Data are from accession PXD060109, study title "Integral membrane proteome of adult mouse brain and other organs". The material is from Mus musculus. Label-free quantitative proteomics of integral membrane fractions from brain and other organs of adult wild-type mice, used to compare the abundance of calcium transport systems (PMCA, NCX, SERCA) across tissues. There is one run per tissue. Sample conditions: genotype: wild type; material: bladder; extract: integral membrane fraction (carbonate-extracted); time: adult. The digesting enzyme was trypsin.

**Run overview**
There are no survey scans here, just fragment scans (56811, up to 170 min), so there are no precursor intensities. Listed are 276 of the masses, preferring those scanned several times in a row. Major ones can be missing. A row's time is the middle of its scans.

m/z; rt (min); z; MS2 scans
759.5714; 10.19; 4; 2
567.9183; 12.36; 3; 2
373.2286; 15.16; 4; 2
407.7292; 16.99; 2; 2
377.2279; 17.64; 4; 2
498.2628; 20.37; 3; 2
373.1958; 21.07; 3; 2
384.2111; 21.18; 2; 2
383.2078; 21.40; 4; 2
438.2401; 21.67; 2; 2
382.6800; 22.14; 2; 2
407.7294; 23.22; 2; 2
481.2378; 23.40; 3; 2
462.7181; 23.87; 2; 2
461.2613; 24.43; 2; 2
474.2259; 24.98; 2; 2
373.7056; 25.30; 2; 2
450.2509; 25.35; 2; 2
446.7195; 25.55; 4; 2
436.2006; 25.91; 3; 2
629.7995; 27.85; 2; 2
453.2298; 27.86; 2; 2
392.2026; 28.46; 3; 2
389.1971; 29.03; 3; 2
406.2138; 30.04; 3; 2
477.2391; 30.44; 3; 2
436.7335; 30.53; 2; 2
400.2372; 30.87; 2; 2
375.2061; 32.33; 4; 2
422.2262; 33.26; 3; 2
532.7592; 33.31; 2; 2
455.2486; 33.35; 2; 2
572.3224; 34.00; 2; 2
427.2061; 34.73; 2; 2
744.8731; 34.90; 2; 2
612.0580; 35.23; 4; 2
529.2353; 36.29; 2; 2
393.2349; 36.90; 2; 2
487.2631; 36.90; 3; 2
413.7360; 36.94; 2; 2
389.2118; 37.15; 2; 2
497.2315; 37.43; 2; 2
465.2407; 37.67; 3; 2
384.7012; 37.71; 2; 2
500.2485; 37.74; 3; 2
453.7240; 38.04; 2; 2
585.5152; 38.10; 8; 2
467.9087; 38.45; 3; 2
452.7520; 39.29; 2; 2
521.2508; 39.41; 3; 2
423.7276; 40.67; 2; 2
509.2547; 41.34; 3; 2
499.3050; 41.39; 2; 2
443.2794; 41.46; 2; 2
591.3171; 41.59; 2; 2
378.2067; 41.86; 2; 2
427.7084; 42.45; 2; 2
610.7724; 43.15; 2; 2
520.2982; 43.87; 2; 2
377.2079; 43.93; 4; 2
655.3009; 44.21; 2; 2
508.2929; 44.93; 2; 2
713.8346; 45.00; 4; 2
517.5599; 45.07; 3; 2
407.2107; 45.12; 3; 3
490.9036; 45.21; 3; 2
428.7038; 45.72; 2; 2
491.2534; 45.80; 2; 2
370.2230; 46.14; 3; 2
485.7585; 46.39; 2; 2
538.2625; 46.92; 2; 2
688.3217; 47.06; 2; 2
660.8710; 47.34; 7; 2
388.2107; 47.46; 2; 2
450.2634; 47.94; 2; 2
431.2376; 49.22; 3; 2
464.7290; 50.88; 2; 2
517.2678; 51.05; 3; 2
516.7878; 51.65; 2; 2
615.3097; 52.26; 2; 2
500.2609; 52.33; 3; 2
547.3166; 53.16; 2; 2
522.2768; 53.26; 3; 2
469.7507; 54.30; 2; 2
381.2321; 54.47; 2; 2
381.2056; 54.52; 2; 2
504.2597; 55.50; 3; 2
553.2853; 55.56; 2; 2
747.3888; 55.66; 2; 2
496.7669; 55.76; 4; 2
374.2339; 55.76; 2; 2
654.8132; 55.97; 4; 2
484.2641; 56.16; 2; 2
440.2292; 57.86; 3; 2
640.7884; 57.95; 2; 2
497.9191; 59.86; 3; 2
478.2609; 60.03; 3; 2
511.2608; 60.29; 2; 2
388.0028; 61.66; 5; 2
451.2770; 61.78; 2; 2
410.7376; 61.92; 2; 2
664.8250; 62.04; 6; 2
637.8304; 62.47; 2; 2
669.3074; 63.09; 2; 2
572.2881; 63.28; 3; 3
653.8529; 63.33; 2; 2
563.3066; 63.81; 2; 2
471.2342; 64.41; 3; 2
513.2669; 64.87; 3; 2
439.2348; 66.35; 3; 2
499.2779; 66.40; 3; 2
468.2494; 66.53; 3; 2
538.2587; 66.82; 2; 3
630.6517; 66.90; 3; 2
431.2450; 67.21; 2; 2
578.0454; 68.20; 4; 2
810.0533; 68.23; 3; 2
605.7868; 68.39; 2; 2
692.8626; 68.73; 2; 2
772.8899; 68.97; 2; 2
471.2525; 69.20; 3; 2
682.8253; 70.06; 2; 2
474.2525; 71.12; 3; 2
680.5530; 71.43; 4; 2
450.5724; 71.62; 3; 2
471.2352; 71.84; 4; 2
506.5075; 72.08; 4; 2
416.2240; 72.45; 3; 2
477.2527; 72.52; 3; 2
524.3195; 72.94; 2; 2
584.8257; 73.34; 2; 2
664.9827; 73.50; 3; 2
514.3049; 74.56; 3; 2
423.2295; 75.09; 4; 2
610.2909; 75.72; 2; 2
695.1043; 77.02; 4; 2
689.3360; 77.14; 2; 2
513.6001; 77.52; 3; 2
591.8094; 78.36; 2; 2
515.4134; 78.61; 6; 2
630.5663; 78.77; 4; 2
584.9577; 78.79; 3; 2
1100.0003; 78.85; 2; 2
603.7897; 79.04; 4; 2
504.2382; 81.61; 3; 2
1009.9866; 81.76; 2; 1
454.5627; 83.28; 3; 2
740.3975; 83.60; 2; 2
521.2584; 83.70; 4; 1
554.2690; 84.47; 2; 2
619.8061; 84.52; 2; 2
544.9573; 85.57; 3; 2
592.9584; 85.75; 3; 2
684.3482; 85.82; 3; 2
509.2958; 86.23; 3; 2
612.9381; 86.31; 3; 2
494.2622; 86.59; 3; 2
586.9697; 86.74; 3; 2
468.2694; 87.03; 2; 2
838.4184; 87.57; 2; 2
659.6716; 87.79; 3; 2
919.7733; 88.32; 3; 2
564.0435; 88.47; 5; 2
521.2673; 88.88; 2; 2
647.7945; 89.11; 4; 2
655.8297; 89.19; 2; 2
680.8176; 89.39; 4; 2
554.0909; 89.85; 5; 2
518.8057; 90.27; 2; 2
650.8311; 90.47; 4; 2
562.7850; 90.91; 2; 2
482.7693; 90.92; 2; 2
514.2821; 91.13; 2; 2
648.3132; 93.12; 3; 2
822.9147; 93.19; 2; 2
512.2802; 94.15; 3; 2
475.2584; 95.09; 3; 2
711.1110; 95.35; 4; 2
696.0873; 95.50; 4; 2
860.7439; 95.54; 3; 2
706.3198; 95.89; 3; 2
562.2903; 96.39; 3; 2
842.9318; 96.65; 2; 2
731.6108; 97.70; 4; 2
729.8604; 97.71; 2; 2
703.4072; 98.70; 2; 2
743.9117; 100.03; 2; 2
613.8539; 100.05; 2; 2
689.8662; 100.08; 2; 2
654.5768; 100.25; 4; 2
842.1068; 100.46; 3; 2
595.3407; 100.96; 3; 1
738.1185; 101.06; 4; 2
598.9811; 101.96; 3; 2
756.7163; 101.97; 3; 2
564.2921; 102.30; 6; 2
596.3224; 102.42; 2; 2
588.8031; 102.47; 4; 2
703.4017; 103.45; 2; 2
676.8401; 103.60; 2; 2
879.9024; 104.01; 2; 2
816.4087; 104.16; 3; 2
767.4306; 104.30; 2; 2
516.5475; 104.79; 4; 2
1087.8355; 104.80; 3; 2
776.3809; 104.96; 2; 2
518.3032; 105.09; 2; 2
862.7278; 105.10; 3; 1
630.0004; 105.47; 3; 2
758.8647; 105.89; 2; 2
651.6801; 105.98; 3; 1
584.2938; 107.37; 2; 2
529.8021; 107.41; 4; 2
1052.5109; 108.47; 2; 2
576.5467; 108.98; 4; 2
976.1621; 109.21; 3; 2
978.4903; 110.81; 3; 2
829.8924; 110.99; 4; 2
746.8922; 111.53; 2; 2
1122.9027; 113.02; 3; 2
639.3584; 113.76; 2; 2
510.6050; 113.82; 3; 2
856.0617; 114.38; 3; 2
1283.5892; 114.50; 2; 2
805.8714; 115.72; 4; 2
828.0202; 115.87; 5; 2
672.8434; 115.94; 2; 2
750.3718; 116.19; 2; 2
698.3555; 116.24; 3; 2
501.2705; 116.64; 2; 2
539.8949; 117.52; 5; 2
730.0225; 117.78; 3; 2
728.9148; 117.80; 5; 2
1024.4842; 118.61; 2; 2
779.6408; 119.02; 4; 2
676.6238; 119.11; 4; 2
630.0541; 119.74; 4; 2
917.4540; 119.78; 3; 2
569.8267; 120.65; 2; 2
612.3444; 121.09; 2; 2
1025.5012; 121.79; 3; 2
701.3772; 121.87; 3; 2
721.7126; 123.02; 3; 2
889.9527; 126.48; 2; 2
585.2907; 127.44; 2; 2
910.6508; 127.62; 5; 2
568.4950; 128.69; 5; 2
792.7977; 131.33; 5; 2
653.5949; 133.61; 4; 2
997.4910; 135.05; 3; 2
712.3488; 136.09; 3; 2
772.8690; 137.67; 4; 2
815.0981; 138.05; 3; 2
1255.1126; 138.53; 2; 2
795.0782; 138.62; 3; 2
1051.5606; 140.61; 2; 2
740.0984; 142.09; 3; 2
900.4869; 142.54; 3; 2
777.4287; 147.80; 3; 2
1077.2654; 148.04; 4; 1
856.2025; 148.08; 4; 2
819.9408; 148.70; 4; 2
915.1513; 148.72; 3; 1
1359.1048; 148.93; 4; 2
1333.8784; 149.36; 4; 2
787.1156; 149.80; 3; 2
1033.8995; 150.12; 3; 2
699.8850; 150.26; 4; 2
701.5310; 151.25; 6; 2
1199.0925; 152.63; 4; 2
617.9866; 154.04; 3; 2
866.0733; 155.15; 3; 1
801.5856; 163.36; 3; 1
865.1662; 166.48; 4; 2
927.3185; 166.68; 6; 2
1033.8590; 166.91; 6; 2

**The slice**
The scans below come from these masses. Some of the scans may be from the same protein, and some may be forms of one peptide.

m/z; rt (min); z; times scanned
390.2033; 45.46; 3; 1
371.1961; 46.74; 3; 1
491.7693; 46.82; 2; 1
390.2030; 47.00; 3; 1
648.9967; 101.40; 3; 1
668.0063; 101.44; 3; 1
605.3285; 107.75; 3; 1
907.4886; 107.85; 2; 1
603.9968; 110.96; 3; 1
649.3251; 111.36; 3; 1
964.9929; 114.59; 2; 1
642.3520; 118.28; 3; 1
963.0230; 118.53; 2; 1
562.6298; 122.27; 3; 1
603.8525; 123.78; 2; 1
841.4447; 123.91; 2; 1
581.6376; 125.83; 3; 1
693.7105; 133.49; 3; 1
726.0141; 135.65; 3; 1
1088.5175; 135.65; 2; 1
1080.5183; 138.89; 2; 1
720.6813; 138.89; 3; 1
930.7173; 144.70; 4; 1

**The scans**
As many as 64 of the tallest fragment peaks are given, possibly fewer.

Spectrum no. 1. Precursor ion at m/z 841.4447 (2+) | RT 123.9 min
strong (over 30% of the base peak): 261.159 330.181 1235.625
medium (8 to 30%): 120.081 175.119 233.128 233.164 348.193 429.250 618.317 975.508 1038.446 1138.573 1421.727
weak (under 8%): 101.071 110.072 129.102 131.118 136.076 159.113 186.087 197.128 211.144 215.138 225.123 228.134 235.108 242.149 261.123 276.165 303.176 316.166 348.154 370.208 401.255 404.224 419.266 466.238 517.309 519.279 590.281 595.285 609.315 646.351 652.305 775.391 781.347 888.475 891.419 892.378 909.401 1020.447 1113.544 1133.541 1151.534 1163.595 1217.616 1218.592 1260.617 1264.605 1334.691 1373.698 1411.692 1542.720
Top candidate: IFSVPYSLEELQTR [99%]
Source protein: a variant or close relative of UDP-glucuronosyltransferase 1A6 (Ugt1a6, Q64435)
Ion assignments:
175.12 → y1 +R
276.17 → y2 +T
404.22 → y3 +Q
517.31 → y4 +L
646.35 → y5 +E
775.39 → y6 +E
888.48 → y7 +L
975.51 → y8 +S
1138.57 → y9 +Y
1235.63 → y10 +P
618.32 → y10++
1334.69 → y11 +V
1421.73 → y12 +S
261.16 → b2 +IF
348.19 → b3 +S
1217.62 → y10-H2O
1218.59 → y10-NH3
609.32 → y10-H2O++
330.18 → b3-H2O
429.25 → b4-H2O
233.16 → a2
197.13 → internal VP
233.13 → internal PY-CO
235.11 → internal FS
242.15 → internal LQ
261.12 → internal PY
348.15 → internal PYS
590.28 → internal PYSLE
101.07 → imm(Q)
120.08 → imm(F)
136.08 → imm(Y)

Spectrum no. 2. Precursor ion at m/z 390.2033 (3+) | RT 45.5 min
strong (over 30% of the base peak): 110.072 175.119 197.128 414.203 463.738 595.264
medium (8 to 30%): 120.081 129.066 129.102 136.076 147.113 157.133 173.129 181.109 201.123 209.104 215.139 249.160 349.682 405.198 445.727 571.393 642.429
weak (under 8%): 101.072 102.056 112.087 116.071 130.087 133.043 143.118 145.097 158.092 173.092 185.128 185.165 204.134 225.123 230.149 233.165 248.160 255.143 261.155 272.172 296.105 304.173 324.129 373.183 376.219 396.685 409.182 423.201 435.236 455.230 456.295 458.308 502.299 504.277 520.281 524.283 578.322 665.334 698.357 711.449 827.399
Top candidate: EIVEH[Carbamidomethyl]LSER [90%]
Source protein: UDP-glucuronosyltransferase 1A6 (Ugt1a6, Q64435)
Ion assignments:
175.12 → y1 +R
504.28 → y4 +LSE
698.36 → y5 +H[Carbamidomethyl]
349.68 → y5++
827.40 → y6 +E
414.20 → y6++
463.74 → y7++ +V
520.28 → y8++ +I
158.09 → y1-NH3
373.18 → y3-H2O
405.20 → y6-H2O++
225.12 → b2-H2O
102.06 → a1
215.14 → a2
173.13 → internal LS-CO
201.12 → internal LS
324.13 → internal EH[Carbamidomethyl]
423.20 → internal VEH[Carbamidomethyl]
110.07 → imm(H)
112.09 → imm(R-NH3)

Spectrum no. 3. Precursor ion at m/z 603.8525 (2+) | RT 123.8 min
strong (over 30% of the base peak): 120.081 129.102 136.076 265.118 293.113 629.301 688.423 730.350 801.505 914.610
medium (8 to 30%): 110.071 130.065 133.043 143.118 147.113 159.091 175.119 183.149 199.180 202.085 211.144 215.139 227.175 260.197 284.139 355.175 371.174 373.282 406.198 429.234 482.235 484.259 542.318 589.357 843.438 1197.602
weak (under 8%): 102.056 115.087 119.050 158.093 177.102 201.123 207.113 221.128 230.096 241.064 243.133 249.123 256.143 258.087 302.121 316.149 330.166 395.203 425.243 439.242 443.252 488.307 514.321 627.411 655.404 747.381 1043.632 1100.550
Top candidate: YEIIVTDLLK [99%]
Source protein: a variant or close relative of UDP-glucuronosyltransferase 1A6 (Ugt1a6, Q64435)
Ion assignments:
147.11 → y1 +K
260.20 → y2 +L
373.28 → y3 +L
488.31 → y4 +D
589.36 → y5 +T
688.42 → y6 +V
801.51 → y7 +I
1043.63 → y9 +EI
293.11 → b2 +YE
406.20 → b3 +I
129.10 → y1-H2O
265.12 → a2
199.18 → internal II-CO
201.12 → internal VT
215.14 → internal EI-CO
227.18 → internal II
243.13 → internal EI
316.15 → internal VTD
330.17 → internal TDL
429.23 → internal IVTD
443.25 → internal TDLL
102.06 → imm(E)
136.08 → imm(Y)
Probably co-isolated: C[Carbamidomethyl]PLLKPWALTFSYGR [z=3] - y1 175.12, b3 371.17, y3 395.20, y4 482.24, b4 484.26, y5 629.30, y6 730.35, y7 843.44, y9 1100.55, y10 1197.60

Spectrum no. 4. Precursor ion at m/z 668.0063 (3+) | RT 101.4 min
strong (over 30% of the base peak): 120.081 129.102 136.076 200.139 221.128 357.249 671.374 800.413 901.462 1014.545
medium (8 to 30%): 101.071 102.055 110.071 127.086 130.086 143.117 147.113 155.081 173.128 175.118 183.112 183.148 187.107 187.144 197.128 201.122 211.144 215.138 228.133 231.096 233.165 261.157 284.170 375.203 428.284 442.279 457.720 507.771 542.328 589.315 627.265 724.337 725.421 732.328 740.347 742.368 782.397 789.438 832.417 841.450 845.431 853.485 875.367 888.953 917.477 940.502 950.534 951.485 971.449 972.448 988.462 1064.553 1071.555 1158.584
Top candidate: TFGNNH[Carbamidomethyl]FLPGASLM[Oxidation]GPLR [25%]; [Carbamidomethyl]-TFGNNHFLPGASLM[Oxidation]GPLR [10%]
The doubt is over which residue is modified.
Source protein: UDP-glucuronosyltransferase 1A6 (Ugt1a6, Q64435), if the peptide is right
Ion assignments under the best match:
175.12 → y1 +R
442.28 → y4 +GPL
589.32 → y5 +M[Oxidation]
789.44 → y7 +SL
917.48 → y9 +GA
1014.55 → y10 +P
507.77 → y10++
875.37 → b7
988.46 → b8 +L
853.49 → y9-CH4SO
950.53 → y10-CH4SO
971.45 → b8-NH3
221.13 → a2
110.07 → imm(H)
120.08 → imm(F)

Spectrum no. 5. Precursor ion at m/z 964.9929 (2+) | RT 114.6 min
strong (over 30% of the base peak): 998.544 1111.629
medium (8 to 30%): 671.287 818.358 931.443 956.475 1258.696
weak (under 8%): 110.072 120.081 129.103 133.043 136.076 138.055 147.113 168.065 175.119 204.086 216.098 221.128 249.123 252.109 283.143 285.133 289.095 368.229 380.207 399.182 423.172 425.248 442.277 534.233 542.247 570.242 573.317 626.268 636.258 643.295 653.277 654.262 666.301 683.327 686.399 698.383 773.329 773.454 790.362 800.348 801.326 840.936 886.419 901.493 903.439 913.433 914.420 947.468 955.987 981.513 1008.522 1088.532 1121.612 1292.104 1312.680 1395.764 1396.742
Top candidate: TFGNNHFLPGASLMGPLR [99%]
Source protein: UDP-glucuronosyltransferase 1A6 (Ugt1a6, Q64435)
Ion assignments:
175.12 → y1 +R
442.28 → y4 +GPL
573.32 → y5 +M
686.40 → y6 +L
901.49 → y9 +GAS
998.54 → y10 +P
1111.63 → y11 +L
1258.70 → y12 +F
1395.76 → y13 +H
698.38 → y13++
840.94 → y16++ +GNN
249.12 → b2 +TF
534.23 → b5 +GNN
671.29 → b6 +H
818.36 → b7 +F
931.44 → b8 +L
368.23 → y3-NH3
425.25 → y4-NH3
981.51 → y10-NH3
653.28 → b6-H2O
654.26 → b6-NH3
800.35 → b7-H2O
801.33 → b7-NH3
913.43 → b8-H2O
914.42 → b8-NH3
221.13 → a2
643.30 → a6
790.36 → a7
955.99 → precursor-H2O++
956.48 → precursor-NH3++
216.10 → internal GAS
252.11 → internal NH
285.13 → internal HF
423.17 → internal GNNH
110.07 → imm(H)
120.08 → imm(F)

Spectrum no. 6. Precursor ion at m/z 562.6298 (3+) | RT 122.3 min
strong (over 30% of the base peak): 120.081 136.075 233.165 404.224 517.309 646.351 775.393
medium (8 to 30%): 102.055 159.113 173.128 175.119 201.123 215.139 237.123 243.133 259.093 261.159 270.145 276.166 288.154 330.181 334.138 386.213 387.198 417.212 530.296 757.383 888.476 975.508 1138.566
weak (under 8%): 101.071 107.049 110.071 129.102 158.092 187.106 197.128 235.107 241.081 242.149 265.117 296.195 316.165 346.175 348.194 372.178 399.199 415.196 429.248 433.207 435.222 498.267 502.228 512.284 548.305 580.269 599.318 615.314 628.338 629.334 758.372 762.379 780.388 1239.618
Top candidate: IFSVTYSLEELQTR [99%]
Source protein: UDP-glucuronosyltransferase 1A6 (Ugt1a6, Q64435)
Ion assignments:
175.12 → y1 +R
276.17 → y2 +T
404.22 → y3 +Q
517.31 → y4 +L
646.35 → y5 +E
775.39 → y6 +E
888.48 → y7 +L
975.51 → y8 +S
1138.57 → y9 +Y
1239.62 → y10 +T
261.16 → b2 +IF
348.19 → b3 +S
548.31 → b5 +VT
158.09 → y1-NH3
386.21 → y3-H2O
387.20 → y3-NH3
628.34 → y5-H2O
757.38 → y6-H2O
758.37 → y6-NH3
330.18 → b3-H2O
429.25 → b4-H2O
530.30 → b5-H2O
780.39 → b7-H2O
233.17 → a2
159.11 → internal SV-CO
173.13 → internal VT-CO
187.11 → internal SV
201.12 → internal VT
215.14 → internal LE-CO
235.11 → internal FS
237.12 → internal TY-CO
241.08 → internal EE-H2O
242.15 → internal LQ
243.13 → internal LE
259.09 → internal EE
265.12 → internal TY
270.15 → internal SVT-H2O
288.15 → internal SVT
372.18 → internal LEE
435.22 → internal FSVT
101.07 → imm(Q)
102.06 → imm(E)
120.08 → imm(F)
136.08 → imm(Y)

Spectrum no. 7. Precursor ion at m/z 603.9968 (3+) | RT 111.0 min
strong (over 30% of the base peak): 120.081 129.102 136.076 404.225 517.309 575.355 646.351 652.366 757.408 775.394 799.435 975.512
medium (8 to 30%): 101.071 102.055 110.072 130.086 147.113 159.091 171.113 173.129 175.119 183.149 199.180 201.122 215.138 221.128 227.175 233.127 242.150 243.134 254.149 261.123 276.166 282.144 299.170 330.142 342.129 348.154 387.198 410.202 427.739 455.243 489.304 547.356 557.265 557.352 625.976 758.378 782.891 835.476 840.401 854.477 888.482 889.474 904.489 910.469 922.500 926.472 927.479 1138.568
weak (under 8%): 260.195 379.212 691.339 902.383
Relative to scan 1, this peptide measures about 128.09 Da heavier. Shared peaks include that scan's y2, y3, y4, y5, y6, y7, y8 and y9.
Top candidate: KIFSVPYSLEELQTR [99%]
Source protein: a variant or close relative of UDP-glucuronosyltransferase 1A6 (Ugt1a6, Q64435)
Ion assignments:
175.12 → y1 +R
276.17 → y2 +T
404.23 → y3 +Q
517.31 → y4 +L
646.35 → y5 +E
775.39 → y6 +E
888.48 → y7 +L
975.51 → y8 +S
1138.57 → y9 +Y
575.36 → b5
835.48 → b7 +PY
922.50 → b8 +S
387.20 → y3-NH3
904.49 → b8-H2O
547.36 → a5
173.13 → internal SL-CO
201.12 → internal SL
215.14 → internal LE-CO
233.13 → internal PY-CO
242.15 → internal LQ
243.13 → internal LE
261.12 → internal PY
330.14 → internal PYS-H2O
348.15 → internal PYS
101.07 → imm(Q)
102.06 → imm(E)
120.08 → imm(F)
136.08 → imm(Y)

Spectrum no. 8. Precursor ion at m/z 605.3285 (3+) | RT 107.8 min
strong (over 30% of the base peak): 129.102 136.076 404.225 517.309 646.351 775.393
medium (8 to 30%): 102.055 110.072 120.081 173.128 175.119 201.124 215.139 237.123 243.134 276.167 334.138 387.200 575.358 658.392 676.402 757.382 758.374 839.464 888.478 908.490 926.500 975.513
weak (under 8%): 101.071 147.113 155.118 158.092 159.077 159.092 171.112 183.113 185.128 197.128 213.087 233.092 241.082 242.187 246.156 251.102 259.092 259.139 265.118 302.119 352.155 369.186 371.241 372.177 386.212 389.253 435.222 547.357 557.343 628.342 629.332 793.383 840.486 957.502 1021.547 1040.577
Relative to scan 6, this peptide measures about 128.10 Da heavier. The peaks in common include that scan's y1, y2, y3, y4, y5, y6, y7 and y8. Shifted by that mass: scan 6's b2 to 389.25 (b3 here), b5 to 676.40 (b6 here).
Top candidate: KIFSVTYSLEELQTR [99%]
Source protein: UDP-glucuronosyltransferase 1A6 (Ugt1a6, Q64435)
Ion assignments:
175.12 → y1 +R
276.17 → y2 +T
404.23 → y3 +Q
517.31 → y4 +L
646.35 → y5 +E
775.39 → y6 +E
888.48 → y7 +L
975.51 → y8 +S
242.19 → b2 +KI
389.25 → b3 +F
575.36 → b5 +SV
676.40 → b6 +T
839.46 → b7 +Y
926.50 → b8 +S
158.09 → y1-NH3
259.14 → y2-NH3
386.21 → y3-H2O
387.20 → y3-NH3
628.34 → y5-H2O
757.38 → y6-H2O
758.37 → y6-NH3
957.50 → y8-H2O
371.24 → b3-H2O
557.34 → b5-H2O
658.39 → b6-H2O
908.49 → b8-H2O
547.36 → a5
173.13 → internal VT-CO
183.11 → internal VT-H2O
201.12 → internal VT
215.14 → internal LE-CO
233.09 → internal YS-H2O
237.12 → internal TY-CO
241.08 → internal EE-H2O
243.13 → internal LE
251.10 → internal YS
259.09 → internal EE
265.12 → internal TY
372.18 → internal LEE
435.22 → internal FSVT
101.07 → imm(Q)
102.06 → imm(E)
120.08 → imm(F)
136.08 → imm(Y)

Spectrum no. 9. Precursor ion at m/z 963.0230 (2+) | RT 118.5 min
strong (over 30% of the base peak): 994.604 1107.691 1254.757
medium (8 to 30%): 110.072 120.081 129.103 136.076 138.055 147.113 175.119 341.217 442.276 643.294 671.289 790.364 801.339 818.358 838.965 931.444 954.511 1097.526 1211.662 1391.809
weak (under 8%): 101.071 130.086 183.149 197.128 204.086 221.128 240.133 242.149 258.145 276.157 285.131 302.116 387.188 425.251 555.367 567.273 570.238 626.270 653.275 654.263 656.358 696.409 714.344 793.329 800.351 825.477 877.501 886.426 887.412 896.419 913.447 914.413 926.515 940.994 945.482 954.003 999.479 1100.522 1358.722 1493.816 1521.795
Top candidate: TFGNNHFLPSAALIGPLR [90%]
Source protein: a variant or close relative of UDP-glucuronosyltransferase 1A6 (Ugt1a6, Q64435)
Ion assignments:
175.12 → y1 +R
442.28 → y4 +GPL
555.37 → y5 +I
994.60 → y10
1107.69 → y11 +L
1254.76 → y12 +F
1391.81 → y13 +H
696.41 → y13++
838.97 → y16++ +GNN
671.29 → b6
818.36 → b7 +F
931.44 → b8 +L
425.25 → y4-NH3
653.28 → b6-H2O
654.26 → b6-NH3
800.35 → b7-H2O
801.34 → b7-NH3
914.41 → b8-NH3
1097.53 → b10-H2O
221.13 → a2
643.29 → a6
790.36 → a7
954.51 → precursor-NH3++
110.07 → imm(H)
120.08 → imm(F)

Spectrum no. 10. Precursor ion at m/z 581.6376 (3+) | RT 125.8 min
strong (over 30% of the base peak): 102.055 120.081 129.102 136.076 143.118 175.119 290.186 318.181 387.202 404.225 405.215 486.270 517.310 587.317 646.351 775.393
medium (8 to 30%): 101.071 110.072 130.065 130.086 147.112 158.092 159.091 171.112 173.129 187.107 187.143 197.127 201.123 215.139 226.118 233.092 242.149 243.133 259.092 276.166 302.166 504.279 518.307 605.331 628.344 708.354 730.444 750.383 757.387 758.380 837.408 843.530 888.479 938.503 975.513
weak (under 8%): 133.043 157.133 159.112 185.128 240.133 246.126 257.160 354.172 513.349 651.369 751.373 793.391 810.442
Against scan 6, this peptide measures about 57.02 Da heavier. Shared peaks include that scan's y1, y2, y3, y4, y5, y6, y7 and y8. Shifted by that mass: scan 6's b2 to 318.18, b3 to 405.22, b5 to 605.33.
Top candidate: [Carbamidomethyl]-IFSVTYSLEELQTR [90%]
Source protein: UDP-glucuronosyltransferase 1A6 (Ugt1a6, Q64435)
Ion assignments:
175.12 → y1 +R
276.17 → y2 +T
404.23 → y3 +Q
517.31 → y4 +L
646.35 → y5 +E
775.39 → y6 +E
888.48 → y7 +L
975.51 → y8 +S
171.11 → b1 +[Carbamidomethyl]-I
318.18 → b2 +F
405.22 → b3 +S
504.28 → b4 +V
605.33 → b5 +T
158.09 → y1-NH3
628.34 → y5-H2O
757.39 → y6-H2O
387.20 → b3-H2O
486.27 → b4-H2O
587.32 → b5-H2O
750.38 → b6-H2O
837.41 → b7-H2O
143.12 → a1
290.19 → a2
159.11 → internal SV-CO
173.13 → internal VT-CO
187.11 → internal SV
201.12 → internal VT
215.14 → internal LE-CO
242.15 → internal LQ
243.13 → internal LE
259.09 → internal EE
101.07 → imm(Q)
102.06 → imm(E)
120.08 → imm(F)
136.08 → imm(Y)

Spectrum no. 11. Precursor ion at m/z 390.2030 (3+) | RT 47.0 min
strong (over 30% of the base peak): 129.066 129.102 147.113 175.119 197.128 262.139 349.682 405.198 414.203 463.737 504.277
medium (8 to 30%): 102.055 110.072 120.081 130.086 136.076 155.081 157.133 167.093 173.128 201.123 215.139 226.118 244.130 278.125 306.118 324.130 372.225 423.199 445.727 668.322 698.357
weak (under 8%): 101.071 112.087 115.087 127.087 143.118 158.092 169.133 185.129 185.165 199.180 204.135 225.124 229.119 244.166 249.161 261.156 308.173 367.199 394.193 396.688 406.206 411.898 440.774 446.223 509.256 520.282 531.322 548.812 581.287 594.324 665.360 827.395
Same precursor as scan 2, but 2 min later. The peaks in common include that scan's y1, y4, y5, y5++, y6, y6++, y7++ and y8++.
Top candidate: EIVEH[Carbamidomethyl]LSER [90%]
Source protein: UDP-glucuronosyltransferase 1A6 (Ugt1a6, Q64435)
Ion assignments:
175.12 → y1 +R
504.28 → y4 +LSE
698.36 → y5 +H[Carbamidomethyl]
349.68 → y5++
827.40 → y6 +E
414.20 → y6++
463.74 → y7++ +V
520.28 → y8++ +I
158.09 → y1-NH3
244.13 → y4-NH3++
405.20 → y6-H2O++
225.12 → b2-H2O
102.06 → a1
215.14 → a2
173.13 → internal LS-CO
201.12 → internal LS
229.12 → internal VE
306.12 → internal EH[Carbamidomethyl]-H2O
308.17 → internal H[Carbamidomethyl]L
324.13 → internal EH[Carbamidomethyl]
423.20 → internal VEH[Carbamidomethyl]
110.07 → imm(H)
112.09 → imm(R-NH3)

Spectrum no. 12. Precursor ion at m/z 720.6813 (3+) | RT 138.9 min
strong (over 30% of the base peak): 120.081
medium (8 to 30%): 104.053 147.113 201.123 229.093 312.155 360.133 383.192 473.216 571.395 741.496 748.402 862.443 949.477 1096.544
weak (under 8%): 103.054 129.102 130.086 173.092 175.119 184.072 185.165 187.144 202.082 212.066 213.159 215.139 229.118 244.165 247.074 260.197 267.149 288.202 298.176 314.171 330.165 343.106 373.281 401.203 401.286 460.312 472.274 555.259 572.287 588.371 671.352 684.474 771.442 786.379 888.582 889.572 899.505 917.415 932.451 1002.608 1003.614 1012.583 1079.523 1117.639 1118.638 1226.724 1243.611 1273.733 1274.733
Top candidate: NNMIVVDMFFSNC[Carbamidomethyl]QSLLK [99%]
Source protein: UDP-glucuronosyltransferase 1A6 (Ugt1a6, Q64435)
Ion assignments:
147.11 → y1 +K
260.20 → y2 +L
373.28 → y3 +L
187.14 → y3++
460.31 → y4 +S
588.37 → y5 +Q
748.40 → y6 +C[Carbamidomethyl]
862.44 → y7 +N
949.48 → y8 +S
1096.54 → y9 +F
1243.61 → y10 +F
229.09 → b2 +NN
360.13 → b3 +M
473.22 → b4 +I
572.29 → b5 +V
671.35 → b6 +V
786.38 → b7 +D
917.42 → b8 +M
129.10 → y1-H2O
130.09 → y1-NH3
932.45 → y8-NH3
1079.52 → y9-NH3
212.07 → b2-NH3
343.11 → b3-NH3
555.26 → b5-NH3
184.07 → internal SN-H2O
185.17 → internal IV-CO
201.12 → internal SL
202.08 → internal SN
213.16 → internal IV
247.07 → internal DM
314.17 → internal VVD
104.05 → imm(M)
120.08 → imm(F)
Probably co-isolated: DLTAVSNNAGVDNFGLGLLLR [z=3] - y1 175.12, b2 229.12, y2 288.20, b3 330.17, b4 401.20, y3 401.29, y5 571.40, y6 684.47, y7 741.50, y9 1002.61, y10 1117.64

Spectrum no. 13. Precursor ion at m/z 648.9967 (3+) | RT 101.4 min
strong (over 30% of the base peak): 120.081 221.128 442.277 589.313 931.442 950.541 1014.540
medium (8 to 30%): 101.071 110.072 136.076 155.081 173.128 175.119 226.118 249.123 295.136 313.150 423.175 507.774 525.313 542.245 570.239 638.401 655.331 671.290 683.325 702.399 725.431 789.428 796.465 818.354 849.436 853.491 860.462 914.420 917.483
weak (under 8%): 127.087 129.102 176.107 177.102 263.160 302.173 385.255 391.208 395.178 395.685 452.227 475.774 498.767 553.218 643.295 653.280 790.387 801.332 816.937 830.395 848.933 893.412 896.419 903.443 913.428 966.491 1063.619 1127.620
Compared with scan 5, this peptide measures about 16.00 Da heavier. Recurring here: scan 5's b2, b6, b7, b8, y1 and y4. Shifted by that mass: that scan's y5 to 589.31, y6 to 702.40, y9 to 917.48, y10 to 1014.54, y11 to 1127.62.
Top candidate: TFGNNHFLPGASLM[Oxidation]GPLR [99%]
Source protein: UDP-glucuronosyltransferase 1A6 (Ugt1a6, Q64435)
Ion assignments:
175.12 → y1 +R
385.26 → y3 +PL
442.28 → y4 +G
589.31 → y5 +M[Oxidation]
702.40 → y6 +L
789.43 → y7 +S
860.46 → y8 +A
917.48 → y9 +G
1014.54 → y10 +P
507.77 → y10++
1127.62 → y11 +L
848.93 → y16++
249.12 → b2 +TF
671.29 → b6
818.35 → b7 +F
931.44 → b8 +L
525.31 → y5-CH4SO
638.40 → y6-CH4SO
725.43 → y7-CH4SO
796.47 → y8-CH4SO
853.49 → y9-CH4SO
950.54 → y10-CH4SO
475.77 → y10-CH4SO++
498.77 → y10-H2O++
1063.62 → y11-CH4SO
816.94 → y16-CH4SO++
653.28 → b6-H2O
801.33 → b7-NH3
913.43 → b8-H2O
914.42 → b8-NH3
221.13 → a2
643.30 → a6
903.44 → a8
127.09 → internal PG-CO
155.08 → internal PG
226.12 → internal PGA
313.15 → internal PGAS
423.18 → internal GNNH
110.07 → imm(H)
120.08 → imm(F)
849.44 → y16++ M+1

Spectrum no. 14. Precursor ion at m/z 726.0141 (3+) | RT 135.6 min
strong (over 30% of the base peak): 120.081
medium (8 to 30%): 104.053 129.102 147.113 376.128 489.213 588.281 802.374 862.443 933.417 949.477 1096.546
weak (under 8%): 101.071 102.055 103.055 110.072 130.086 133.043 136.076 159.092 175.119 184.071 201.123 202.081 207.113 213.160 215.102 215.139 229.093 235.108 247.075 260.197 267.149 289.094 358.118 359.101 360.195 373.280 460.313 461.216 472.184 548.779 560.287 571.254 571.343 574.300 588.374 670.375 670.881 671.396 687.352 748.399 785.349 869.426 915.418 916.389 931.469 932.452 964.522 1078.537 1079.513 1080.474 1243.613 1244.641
Compared with scan 12, this peptide measures about 16.00 Da heavier. The peaks in common include that scan's y3, y4, y5, y6, y7, y8, y9 and y10. Moved by the same mass: that scan's b3 to 376.13, b4 to 489.21, b5 to 588.28, b6 to 687.35, b7 to 802.37.
Top candidate: NNM[Oxidation]IVVDMFFSNC[Carbamidomethyl]QSLLK [99%]
Source protein: UDP-glucuronosyltransferase 1A6 (Ugt1a6, Q64435)
Ion assignments:
147.11 → y1 +K
260.20 → y2 +L
373.28 → y3 +L
460.31 → y4 +S
588.37 → y5 +Q
748.40 → y6 +C[Carbamidomethyl]
862.44 → y7 +N
949.48 → y8 +S
1096.55 → y9 +F
548.78 → y9++
1243.61 → y10 +F
229.09 → b2 +NN
376.13 → b3 +M[Oxidation]
489.21 → b4 +I
588.28 → b5 +V
687.35 → b6 +V
802.37 → b7 +D
933.42 → b8 +M
129.10 → y1-H2O
130.09 → y1-NH3
571.34 → y5-NH3
931.47 → y8-H2O
932.45 → y8-NH3
1078.54 → y9-H2O
1079.51 → y9-NH3
358.12 → b3-H2O
359.10 → b3-NH3
472.18 → b4-NH3
571.25 → b5-NH3
785.35 → b7-NH3
916.39 → b8-NH3
461.22 → a4
560.29 → a5
184.07 → internal SN-H2O
201.12 → internal SL
202.08 → internal SN
207.11 → internal FS-CO
213.16 → internal IV
215.10 → internal VD
235.11 → internal FS
247.08 → internal DM
289.09 → internal C[Carbamidomethyl]Q
360.20 → internal M[Oxidation]IV
101.07 → imm(Q)
104.05 → imm(M)
120.08 → imm(F)
133.04 → imm(C(cam))

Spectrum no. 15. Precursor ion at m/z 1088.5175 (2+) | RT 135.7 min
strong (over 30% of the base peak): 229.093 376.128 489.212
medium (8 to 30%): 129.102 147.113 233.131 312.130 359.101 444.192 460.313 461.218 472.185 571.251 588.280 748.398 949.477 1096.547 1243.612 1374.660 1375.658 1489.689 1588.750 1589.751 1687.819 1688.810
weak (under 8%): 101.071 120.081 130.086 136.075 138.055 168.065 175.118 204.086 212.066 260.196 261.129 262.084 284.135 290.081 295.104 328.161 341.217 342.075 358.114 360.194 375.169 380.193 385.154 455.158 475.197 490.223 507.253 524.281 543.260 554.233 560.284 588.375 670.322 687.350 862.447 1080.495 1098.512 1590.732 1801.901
The same neutral mass as scan 14, at another charge and at about the same time. The peaks in common include scan 14's y2, y4, y5, y6, y7, y8, y9 and y10.
Top candidate: NNM[Oxidation]IVVDMFFSNC[Carbamidomethyl]QSLLK [99%]
Source protein: UDP-glucuronosyltransferase 1A6 (Ugt1a6, Q64435)
Ion assignments:
147.11 → y1 +K
260.20 → y2 +L
460.31 → y4 +SL
588.38 → y5 +Q
748.40 → y6 +C[Carbamidomethyl]
862.45 → y7 +N
949.48 → y8 +S
1096.55 → y9 +F
1243.61 → y10 +F
1374.66 → y11 +M
1489.69 → y12 +D
1588.75 → y13 +V
1687.82 → y14 +V
229.09 → b2 +NN
376.13 → b3 +M[Oxidation]
489.21 → b4 +I
588.28 → b5 +V
687.35 → b6 +V
1080.50 → b9 +DMF
129.10 → y1-H2O
130.09 → y1-NH3
212.07 → b2-NH3
312.13 → b3-CH4SO
358.11 → b3-H2O
359.10 → b3-NH3
472.19 → b4-NH3
524.28 → b5-CH4SO
571.25 → b5-NH3
670.32 → b6-NH3
461.22 → a4
560.28 → a5
233.13 → internal M[Oxidation]I-CO
261.13 → internal M[Oxidation]I
262.08 → internal NM[Oxidation]
360.19 → internal M[Oxidation]IV
375.17 → internal NM[Oxidation]I
101.07 → imm(Q)
120.08 → imm(F)
1375.66 → y11 M+1
1589.75 → y13 M+1
1688.81 → y14 M+1

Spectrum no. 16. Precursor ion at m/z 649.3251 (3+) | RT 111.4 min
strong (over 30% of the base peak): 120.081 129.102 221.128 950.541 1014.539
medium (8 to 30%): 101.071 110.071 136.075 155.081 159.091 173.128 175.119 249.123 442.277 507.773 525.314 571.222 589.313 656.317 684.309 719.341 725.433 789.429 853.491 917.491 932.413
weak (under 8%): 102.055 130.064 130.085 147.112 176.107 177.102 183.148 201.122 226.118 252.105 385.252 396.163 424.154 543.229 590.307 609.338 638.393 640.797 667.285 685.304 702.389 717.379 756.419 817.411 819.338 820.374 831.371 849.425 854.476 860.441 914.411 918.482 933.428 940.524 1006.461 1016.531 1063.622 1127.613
Against scan 13, the neutral mass is about 0.99 Da heavier. Recurring here: scan 13's y3, y4, y5, y7, y9, y10, y10++ and y11. Shifted by that mass, divided by the ion's charge: that scan's b7 to 819.34, y16++ to 849.43.
Top candidate: TFGNN[Deamidated]HFLPGASLM[Oxidation]GPLR [55%]; TFGN[Deamidated]NHFLPGASLM[Oxidation]GPLR [45%]
The doubt is over which residue is modified.
Source protein: UDP-glucuronosyltransferase 1A6 (Ugt1a6, Q64435)
Ion assignments under the best match:
175.12 → y1 +R
385.25 → y3 +PL
442.28 → y4 +G
589.31 → y5 +M[Oxidation]
789.43 → y7 +SL
917.49 → y9 +GA
1014.54 → y10 +P
507.77 → y10++
1127.61 → y11 +L
849.43 → y16++
249.12 → b2 +TF
819.34 → b7
525.31 → y5-CH4SO
638.39 → y6-CH4SO
725.43 → y7-CH4SO
853.49 → y9-CH4SO
950.54 → y10-CH4SO
1063.62 → y11-CH4SO
914.41 → b8-H2O
221.13 → a2
155.08 → internal PG
173.13 → internal SL-CO
201.12 → internal SL
226.12 → internal PGA
110.07 → imm(H)
120.08 → imm(F)

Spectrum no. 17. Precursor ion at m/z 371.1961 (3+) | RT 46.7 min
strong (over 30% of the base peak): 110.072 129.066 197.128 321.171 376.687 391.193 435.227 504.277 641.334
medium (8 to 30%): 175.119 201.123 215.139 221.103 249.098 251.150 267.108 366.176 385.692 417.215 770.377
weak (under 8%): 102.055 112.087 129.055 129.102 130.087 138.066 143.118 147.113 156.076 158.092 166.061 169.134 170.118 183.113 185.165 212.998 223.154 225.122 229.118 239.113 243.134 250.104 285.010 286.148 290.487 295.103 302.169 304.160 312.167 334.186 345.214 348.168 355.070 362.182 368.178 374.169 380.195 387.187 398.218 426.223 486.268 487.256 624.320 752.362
Relative to scan 11, this peptide measures about 57.02 Da lighter. Recurring here: that scan's y1 and y4. Moved by the same mass, divided by the ion's charge: scan 11's y5 to 641.33, y5++ to 321.17, y6 to 770.38, y6++ to 385.69, y7++ to 435.23.
Top candidate: EIVEHLSER [99%]
Source protein: UDP-glucuronosyltransferase 1A6 (Ugt1a6, Q64435)
Ion assignments:
175.12 → y1 +R
304.16 → y2 +E
391.19 → y3 +S
504.28 → y4 +L
641.33 → y5 +H
321.17 → y5++
770.38 → y6 +E
385.69 → y6++
435.23 → y7++ +V
290.49 → y7+++
243.13 → b2 +EI
158.09 → y1-NH3
286.15 → y2-H2O
374.17 → y3-NH3
486.27 → y4-H2O
312.17 → y5-H2O++
752.36 → y6-H2O
376.69 → y6-H2O++
426.22 → y7-H2O++
225.12 → b2-H2O
102.06 → a1
215.14 → a2
183.11 → internal LS-H2O
201.12 → internal LS
223.15 → internal HL-CO
229.12 → internal VE
239.11 → internal EH-CO
249.10 → internal EH-H2O
251.15 → internal HL
267.11 → internal EH
348.17 → internal VEH-H2O
362.18 → internal EHL-H2O
366.18 → internal VEH
380.20 → internal EHL
110.07 → imm(H)
112.09 → imm(R-NH3)

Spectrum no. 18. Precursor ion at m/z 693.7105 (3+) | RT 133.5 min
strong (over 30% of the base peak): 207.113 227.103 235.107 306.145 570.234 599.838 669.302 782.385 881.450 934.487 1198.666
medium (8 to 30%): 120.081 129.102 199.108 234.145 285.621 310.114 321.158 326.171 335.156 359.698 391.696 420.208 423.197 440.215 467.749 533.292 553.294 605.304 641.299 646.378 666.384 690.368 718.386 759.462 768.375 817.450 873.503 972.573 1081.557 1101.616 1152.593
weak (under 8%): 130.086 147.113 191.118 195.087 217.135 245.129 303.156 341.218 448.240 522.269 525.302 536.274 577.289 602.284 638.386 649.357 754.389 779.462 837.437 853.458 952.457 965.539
Top candidate: GHDIM[Oxidation]VLVPEVNLLLGESK [99%]
Source protein: UDP-glucuronosyltransferase 1A6 (Ugt1a6, Q64435)
Ion assignments:
147.11 → y1 +K
234.15 → y2 +S
420.21 → y4 +GE
533.29 → y5 +L
646.38 → y6 +L
759.46 → y7 +L
873.50 → y8 +N
972.57 → y9 +V
1101.62 → y10 +E
1198.67 → y11 +P
599.84 → y11++
195.09 → b2 +GH
310.11 → b3 +D
423.20 → b4 +I
570.23 → b5 +M[Oxidation]
285.62 → b5++
669.30 → b6 +V
335.16 → b6++
782.39 → b7 +L
391.70 → b7++
881.45 → b8 +V
129.10 → y1-H2O
130.09 → y1-NH3
605.30 → b6-CH4SO
718.39 → b7-CH4SO
754.39 → a7
853.46 → a8
199.11 → internal PE-CO
227.10 → internal PE
326.17 → internal VPE
341.22 → internal NLL
440.22 → internal PEVN
553.29 → internal PEVNL
666.38 → internal PEVNLL

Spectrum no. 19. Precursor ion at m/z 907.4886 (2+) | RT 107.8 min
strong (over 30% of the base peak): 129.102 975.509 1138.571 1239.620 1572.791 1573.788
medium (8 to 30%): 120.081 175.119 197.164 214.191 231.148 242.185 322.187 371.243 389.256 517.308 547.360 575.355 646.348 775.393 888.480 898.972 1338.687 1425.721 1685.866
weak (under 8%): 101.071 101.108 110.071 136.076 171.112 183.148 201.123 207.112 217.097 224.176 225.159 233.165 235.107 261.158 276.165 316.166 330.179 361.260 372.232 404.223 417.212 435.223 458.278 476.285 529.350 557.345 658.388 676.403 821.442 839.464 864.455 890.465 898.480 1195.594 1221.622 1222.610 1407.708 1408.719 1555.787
Same neutral mass as scan 8, at another charge and at about the same time. Shared peaks include scan 8's y1, y2, y3, y4, y5, y6, y7 and y8.
Top candidate: KIFSVTYSLEELQTR [99%]
Source protein: UDP-glucuronosyltransferase 1A6 (Ugt1a6, Q64435)
Ion assignments:
175.12 → y1 +R
276.17 → y2 +T
404.22 → y3 +Q
517.31 → y4 +L
646.35 → y5 +E
775.39 → y6 +E
888.48 → y7 +L
975.51 → y8 +S
1138.57 → y9 +Y
1239.62 → y10 +T
1338.69 → y11 +V
1425.72 → y12 +S
1572.79 → y13 +F
1685.87 → y14 +I
242.19 → b2 +KI
389.26 → b3 +F
476.29 → b4 +S
575.36 → b5 +V
676.40 → b6 +T
839.46 → b7 +Y
1221.62 → y10-H2O
1407.71 → y12-H2O
224.18 → b2-H2O
225.16 → b2-NH3
371.24 → b3-H2O
372.23 → b3-NH3
458.28 → b4-H2O
557.35 → b5-H2O
658.39 → b6-H2O
101.11 → a1
214.19 → a2
361.26 → a3
547.36 → a5
898.48 → precursor-H2O++
898.97 → precursor-NH3++
201.12 → internal VT
207.11 → internal FS-CO
217.10 → internal FS-H2O
233.17 → internal IF-CO
235.11 → internal FS
261.16 → internal IF
435.22 → internal FSVT
101.07 → imm(Q)
120.08 → imm(F)
136.08 → imm(Y)
1408.72 → y12-H2O M+1
1573.79 → y13 M+1

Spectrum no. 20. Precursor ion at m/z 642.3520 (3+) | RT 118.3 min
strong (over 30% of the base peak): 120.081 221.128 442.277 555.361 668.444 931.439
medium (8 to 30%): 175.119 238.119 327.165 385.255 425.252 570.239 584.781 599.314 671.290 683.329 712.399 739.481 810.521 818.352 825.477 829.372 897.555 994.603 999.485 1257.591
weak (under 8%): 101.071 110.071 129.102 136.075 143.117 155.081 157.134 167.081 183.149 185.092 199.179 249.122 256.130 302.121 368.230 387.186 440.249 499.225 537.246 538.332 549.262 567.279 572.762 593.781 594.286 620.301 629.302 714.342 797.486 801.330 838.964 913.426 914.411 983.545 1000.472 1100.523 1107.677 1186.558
Same neutral mass as scan 9, at another charge and at about the same time. Shared peaks include scan 9's b7, b8, y1, y4, y5, y10, y11 and y16++.
Top candidate: TFGNNHFLPSAALIGPLR [99%]
Source protein: a variant or close relative of UDP-glucuronosyltransferase 1A6 (Ugt1a6, Q64435)
Ion assignments:
175.12 → y1 +R
385.26 → y3 +PL
442.28 → y4 +G
555.36 → y5 +I
668.44 → y6 +L
739.48 → y7 +A
810.52 → y8 +A
897.56 → y9 +S
994.60 → y10 +P
1107.68 → y11 +L
838.96 → y16++
249.12 → b2 +TF
671.29 → b6
818.35 → b7 +F
931.44 → b8 +L
1186.56 → b11 +PSA
593.78 → b11++
1257.59 → b12 +A
629.30 → b12++
368.23 → y3-NH3
425.25 → y4-NH3
538.33 → y5-NH3
801.33 → b7-NH3
913.43 → b8-H2O
914.41 → b8-NH3
549.26 → b10-H2O++
584.78 → b11-H2O++
620.30 → b12-H2O++
221.13 → a2
155.08 → internal GP
167.08 → internal PS-H2O
185.09 → internal PS
238.12 → internal PSA-H2O
256.13 → internal PSA
327.17 → internal PSAA
440.25 → internal PSAAL
110.07 → imm(H)
120.08 → imm(F)
594.29 → b11++ M+1

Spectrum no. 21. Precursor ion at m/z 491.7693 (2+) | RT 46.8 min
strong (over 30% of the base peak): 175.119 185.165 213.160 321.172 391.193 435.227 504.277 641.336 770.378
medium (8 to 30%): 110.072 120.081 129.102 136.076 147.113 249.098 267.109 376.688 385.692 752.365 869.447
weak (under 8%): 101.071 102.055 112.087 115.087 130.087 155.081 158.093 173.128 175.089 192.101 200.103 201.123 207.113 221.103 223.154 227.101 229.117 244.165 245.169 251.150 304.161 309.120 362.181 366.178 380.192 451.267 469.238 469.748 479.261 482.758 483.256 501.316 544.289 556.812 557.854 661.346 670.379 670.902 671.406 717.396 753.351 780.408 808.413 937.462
Compared with scan 17, this peptide measures about 129.04 Da lighter. Recurring here: that scan's y2, y3, y4, y5, y5++, y6, y6++ and y7++.
Top candidate: IVEHLSER [99%]
Source protein: UDP-glucuronosyltransferase 1A6 (Ugt1a6, Q64435)
Ion assignments:
175.12 → y1 +R
304.16 → y2 +E
391.19 → y3 +S
504.28 → y4 +L
641.34 → y5 +H
321.17 → y5++
770.38 → y6 +E
385.69 → y6++
869.45 → y7 +V
435.23 → y7++
213.16 → b2 +IV
479.26 → b4 +EH
808.41 → b7 +LSE
158.09 → y1-NH3
752.37 → y6-H2O
753.35 → y6-NH3
376.69 → y6-H2O++
185.17 → a2
451.27 → a4
483.26 → precursor-NH3++
173.13 → internal LS-CO
201.12 → internal LS
223.15 → internal HL-CO
229.12 → internal VE
249.10 → internal EH-H2O
251.15 → internal HL
267.11 → internal EH
362.18 → internal EHL-H2O
366.18 → internal VEH
380.19 → internal EHL
102.06 → imm(E)
110.07 → imm(H)
112.09 → imm(R-NH3)

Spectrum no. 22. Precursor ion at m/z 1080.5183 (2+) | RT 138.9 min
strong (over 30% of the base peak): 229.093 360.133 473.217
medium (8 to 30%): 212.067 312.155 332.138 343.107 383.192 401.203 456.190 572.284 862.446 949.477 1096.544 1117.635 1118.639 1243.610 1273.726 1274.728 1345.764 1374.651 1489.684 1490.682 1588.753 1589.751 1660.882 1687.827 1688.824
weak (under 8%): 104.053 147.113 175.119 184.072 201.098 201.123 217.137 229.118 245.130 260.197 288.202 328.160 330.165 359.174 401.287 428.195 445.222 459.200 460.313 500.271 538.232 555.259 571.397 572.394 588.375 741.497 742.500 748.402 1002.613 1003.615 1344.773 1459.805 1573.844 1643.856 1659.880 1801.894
Same neutral mass as scan 12, at another charge and at about the same time. Recurring here: scan 12's y2, y4, y5, y6, y7, y8, y9 and y10.
Top candidate: NNMIVVDMFFSNC[Carbamidomethyl]QSLLK [99%]
Source protein: UDP-glucuronosyltransferase 1A6 (Ugt1a6, Q64435)
Ion assignments:
147.11 → y1 +K
260.20 → y2 +L
460.31 → y4 +SL
588.38 → y5 +Q
748.40 → y6 +C[Carbamidomethyl]
862.45 → y7 +N
949.48 → y8 +S
1096.54 → y9 +F
1243.61 → y10 +F
1374.65 → y11 +M
1489.68 → y12 +D
1588.75 → y13 +V
1687.83 → y14 +V
229.09 → b2 +NN
360.13 → b3 +M
473.22 → b4 +I
572.28 → b5 +V
212.07 → b2-NH3
343.11 → b3-NH3
456.19 → b4-NH3
555.26 → b5-NH3
201.10 → a2
332.14 → a3
445.22 → a4
201.12 → internal SL
217.14 → internal MI-CO
245.13 → internal MI
359.17 → internal NMI
104.05 → imm(M)
1490.68 → y12 M+1
1589.75 → y13 M+1
1688.82 → y14 M+1
Probably co-isolated: DLTAVSNNAGVDNFGLGLLLR [z=2] - y1 175.12, b2 229.12, y2 288.20, b3 330.17, b4 401.20, y3 401.29, b5 500.27, y7 741.50, y9 1002.61, y10 1117.64, y12 1273.73, y16 1659.88

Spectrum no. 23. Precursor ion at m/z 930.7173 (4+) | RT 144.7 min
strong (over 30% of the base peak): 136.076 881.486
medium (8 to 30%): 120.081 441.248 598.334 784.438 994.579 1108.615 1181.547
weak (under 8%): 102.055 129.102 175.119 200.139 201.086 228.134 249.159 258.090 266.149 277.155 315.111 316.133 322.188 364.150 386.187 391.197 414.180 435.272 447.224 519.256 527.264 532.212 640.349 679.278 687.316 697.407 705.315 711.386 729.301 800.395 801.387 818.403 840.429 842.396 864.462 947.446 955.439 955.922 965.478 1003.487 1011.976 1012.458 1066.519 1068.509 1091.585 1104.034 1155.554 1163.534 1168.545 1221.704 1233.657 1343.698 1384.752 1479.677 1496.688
Top candidate: ENKFDALFTDPAM[Oxidation]PC[Carbamidomethyl]GVILAEYLNLPSVYLFR [99%]
Source protein: UDP-glucuronosyltransferase 1A6 (Ugt1a6, Q64435)
Ion assignments:
175.12 → y1 +R
322.19 → y2 +F
435.27 → y3 +L
598.33 → y4 +Y
697.41 → y5 +V
784.44 → y6 +S
881.49 → y7 +P
441.25 → y7++
994.58 → y8 +L
1108.62 → y9 +N
1221.70 → y10 +L
1384.75 → y11 +Y
519.26 → b4
705.32 → b6 +DA
818.40 → b7 +L
965.48 → b8 +F
1066.52 → b9 +T
1181.55 → b10 +D
1496.69 → b13 +PAM[Oxidation]
955.44 → b17++
1011.98 → b18++ +I
1068.51 → b19++ +L
1104.03 → b20++ +A
1168.55 → b21++ +E
864.46 → y7-NH3
1091.59 → y9-NH3
687.32 → b6-H2O
800.40 → b7-H2O
801.39 → b7-NH3
1163.53 → b10-H2O
102.06 → a1
200.14 → internal LN-CO
201.09 → internal AE
228.13 → internal LN
249.16 → internal YL-CO
258.09 → internal PC[Carbamidomethyl]
277.16 → internal YL
315.11 → internal PC[Carbamidomethyl]G
316.13 → internal PAM[Oxidation]
364.15 → internal FTD
391.20 → internal KFD
414.18 → internal PC[Carbamidomethyl]GV
447.22 → internal FDAL
527.26 → internal PC[Carbamidomethyl]GVI
640.35 → internal PC[Carbamidomethyl]GVIL
120.08 → imm(F)
136.08 → imm(Y)

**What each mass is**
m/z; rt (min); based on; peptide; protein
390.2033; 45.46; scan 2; EIVEH[Carbamidomethyl]LSER; Ugt1a6
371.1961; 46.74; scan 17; EIVEHLSER; Ugt1a6
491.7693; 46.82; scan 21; IVEHLSER; Ugt1a6
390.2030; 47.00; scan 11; EIVEH[Carbamidomethyl]LSER; Ugt1a6
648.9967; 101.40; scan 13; TFGNNHFLPGASLM[Oxidation]GPLR; Ugt1a6
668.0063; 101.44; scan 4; TFGNNH[Carbamidomethyl]FLPGASLM[Oxidation]GPLR (only a guess); Ugt1a6, if the peptide is right
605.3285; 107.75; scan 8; KIFSVTYSLEELQTR; Ugt1a6
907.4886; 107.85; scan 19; KIFSVTYSLEELQTR; Ugt1a6
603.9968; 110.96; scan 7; KIFSVPYSLEELQTR; a variant or close relative of Ugt1a6
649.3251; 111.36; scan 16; TFGNN[Deamidated]HFLPGASLM[Oxidation]GPLR (site uncertain); Ugt1a6
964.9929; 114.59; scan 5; TFGNNHFLPGASLMGPLR; Ugt1a6
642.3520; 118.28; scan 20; TFGNNHFLPSAALIGPLR; a variant or close relative of Ugt1a6
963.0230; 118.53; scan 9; TFGNNHFLPSAALIGPLR; a variant or close relative of Ugt1a6
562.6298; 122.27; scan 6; IFSVTYSLEELQTR; Ugt1a6
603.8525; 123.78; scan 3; YEIIVTDLLK; a variant or close relative of Ugt1a6
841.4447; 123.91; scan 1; IFSVPYSLEELQTR; a variant or close relative of Ugt1a6
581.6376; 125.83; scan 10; [Carbamidomethyl]-IFSVTYSLEELQTR; Ugt1a6
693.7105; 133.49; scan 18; GHDIM[Oxidation]VLVPEVNLLLGESK; Ugt1a6
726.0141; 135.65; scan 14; NNM[Oxidation]IVVDMFFSNC[Carbamidomethyl]QSLLK; Ugt1a6
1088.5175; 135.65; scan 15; NNM[Oxidation]IVVDMFFSNC[Carbamidomethyl]QSLLK; Ugt1a6
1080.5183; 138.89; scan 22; NNMIVVDMFFSNC[Carbamidomethyl]QSLLK; Ugt1a6
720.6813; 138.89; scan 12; NNMIVVDMFFSNC[Carbamidomethyl]QSLLK; Ugt1a6
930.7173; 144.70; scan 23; ENKFDALFTDPAM[Oxidation]PC[Carbamidomethyl]GVILAEYLNLPSVYLFR; Ugt1a6

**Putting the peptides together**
- Scans 1, 2, 3, 5, 6, 7, 8, 9, 10, 11, 12, 13, 14, 15, 16, 17, 18, 19, 20, 21, 22 and 23: 12 peptides of UDP-glucuronosyltransferase 1A6 (Ugt1a6, Q64435) or of its close relatives. Scan 4 may belong here too.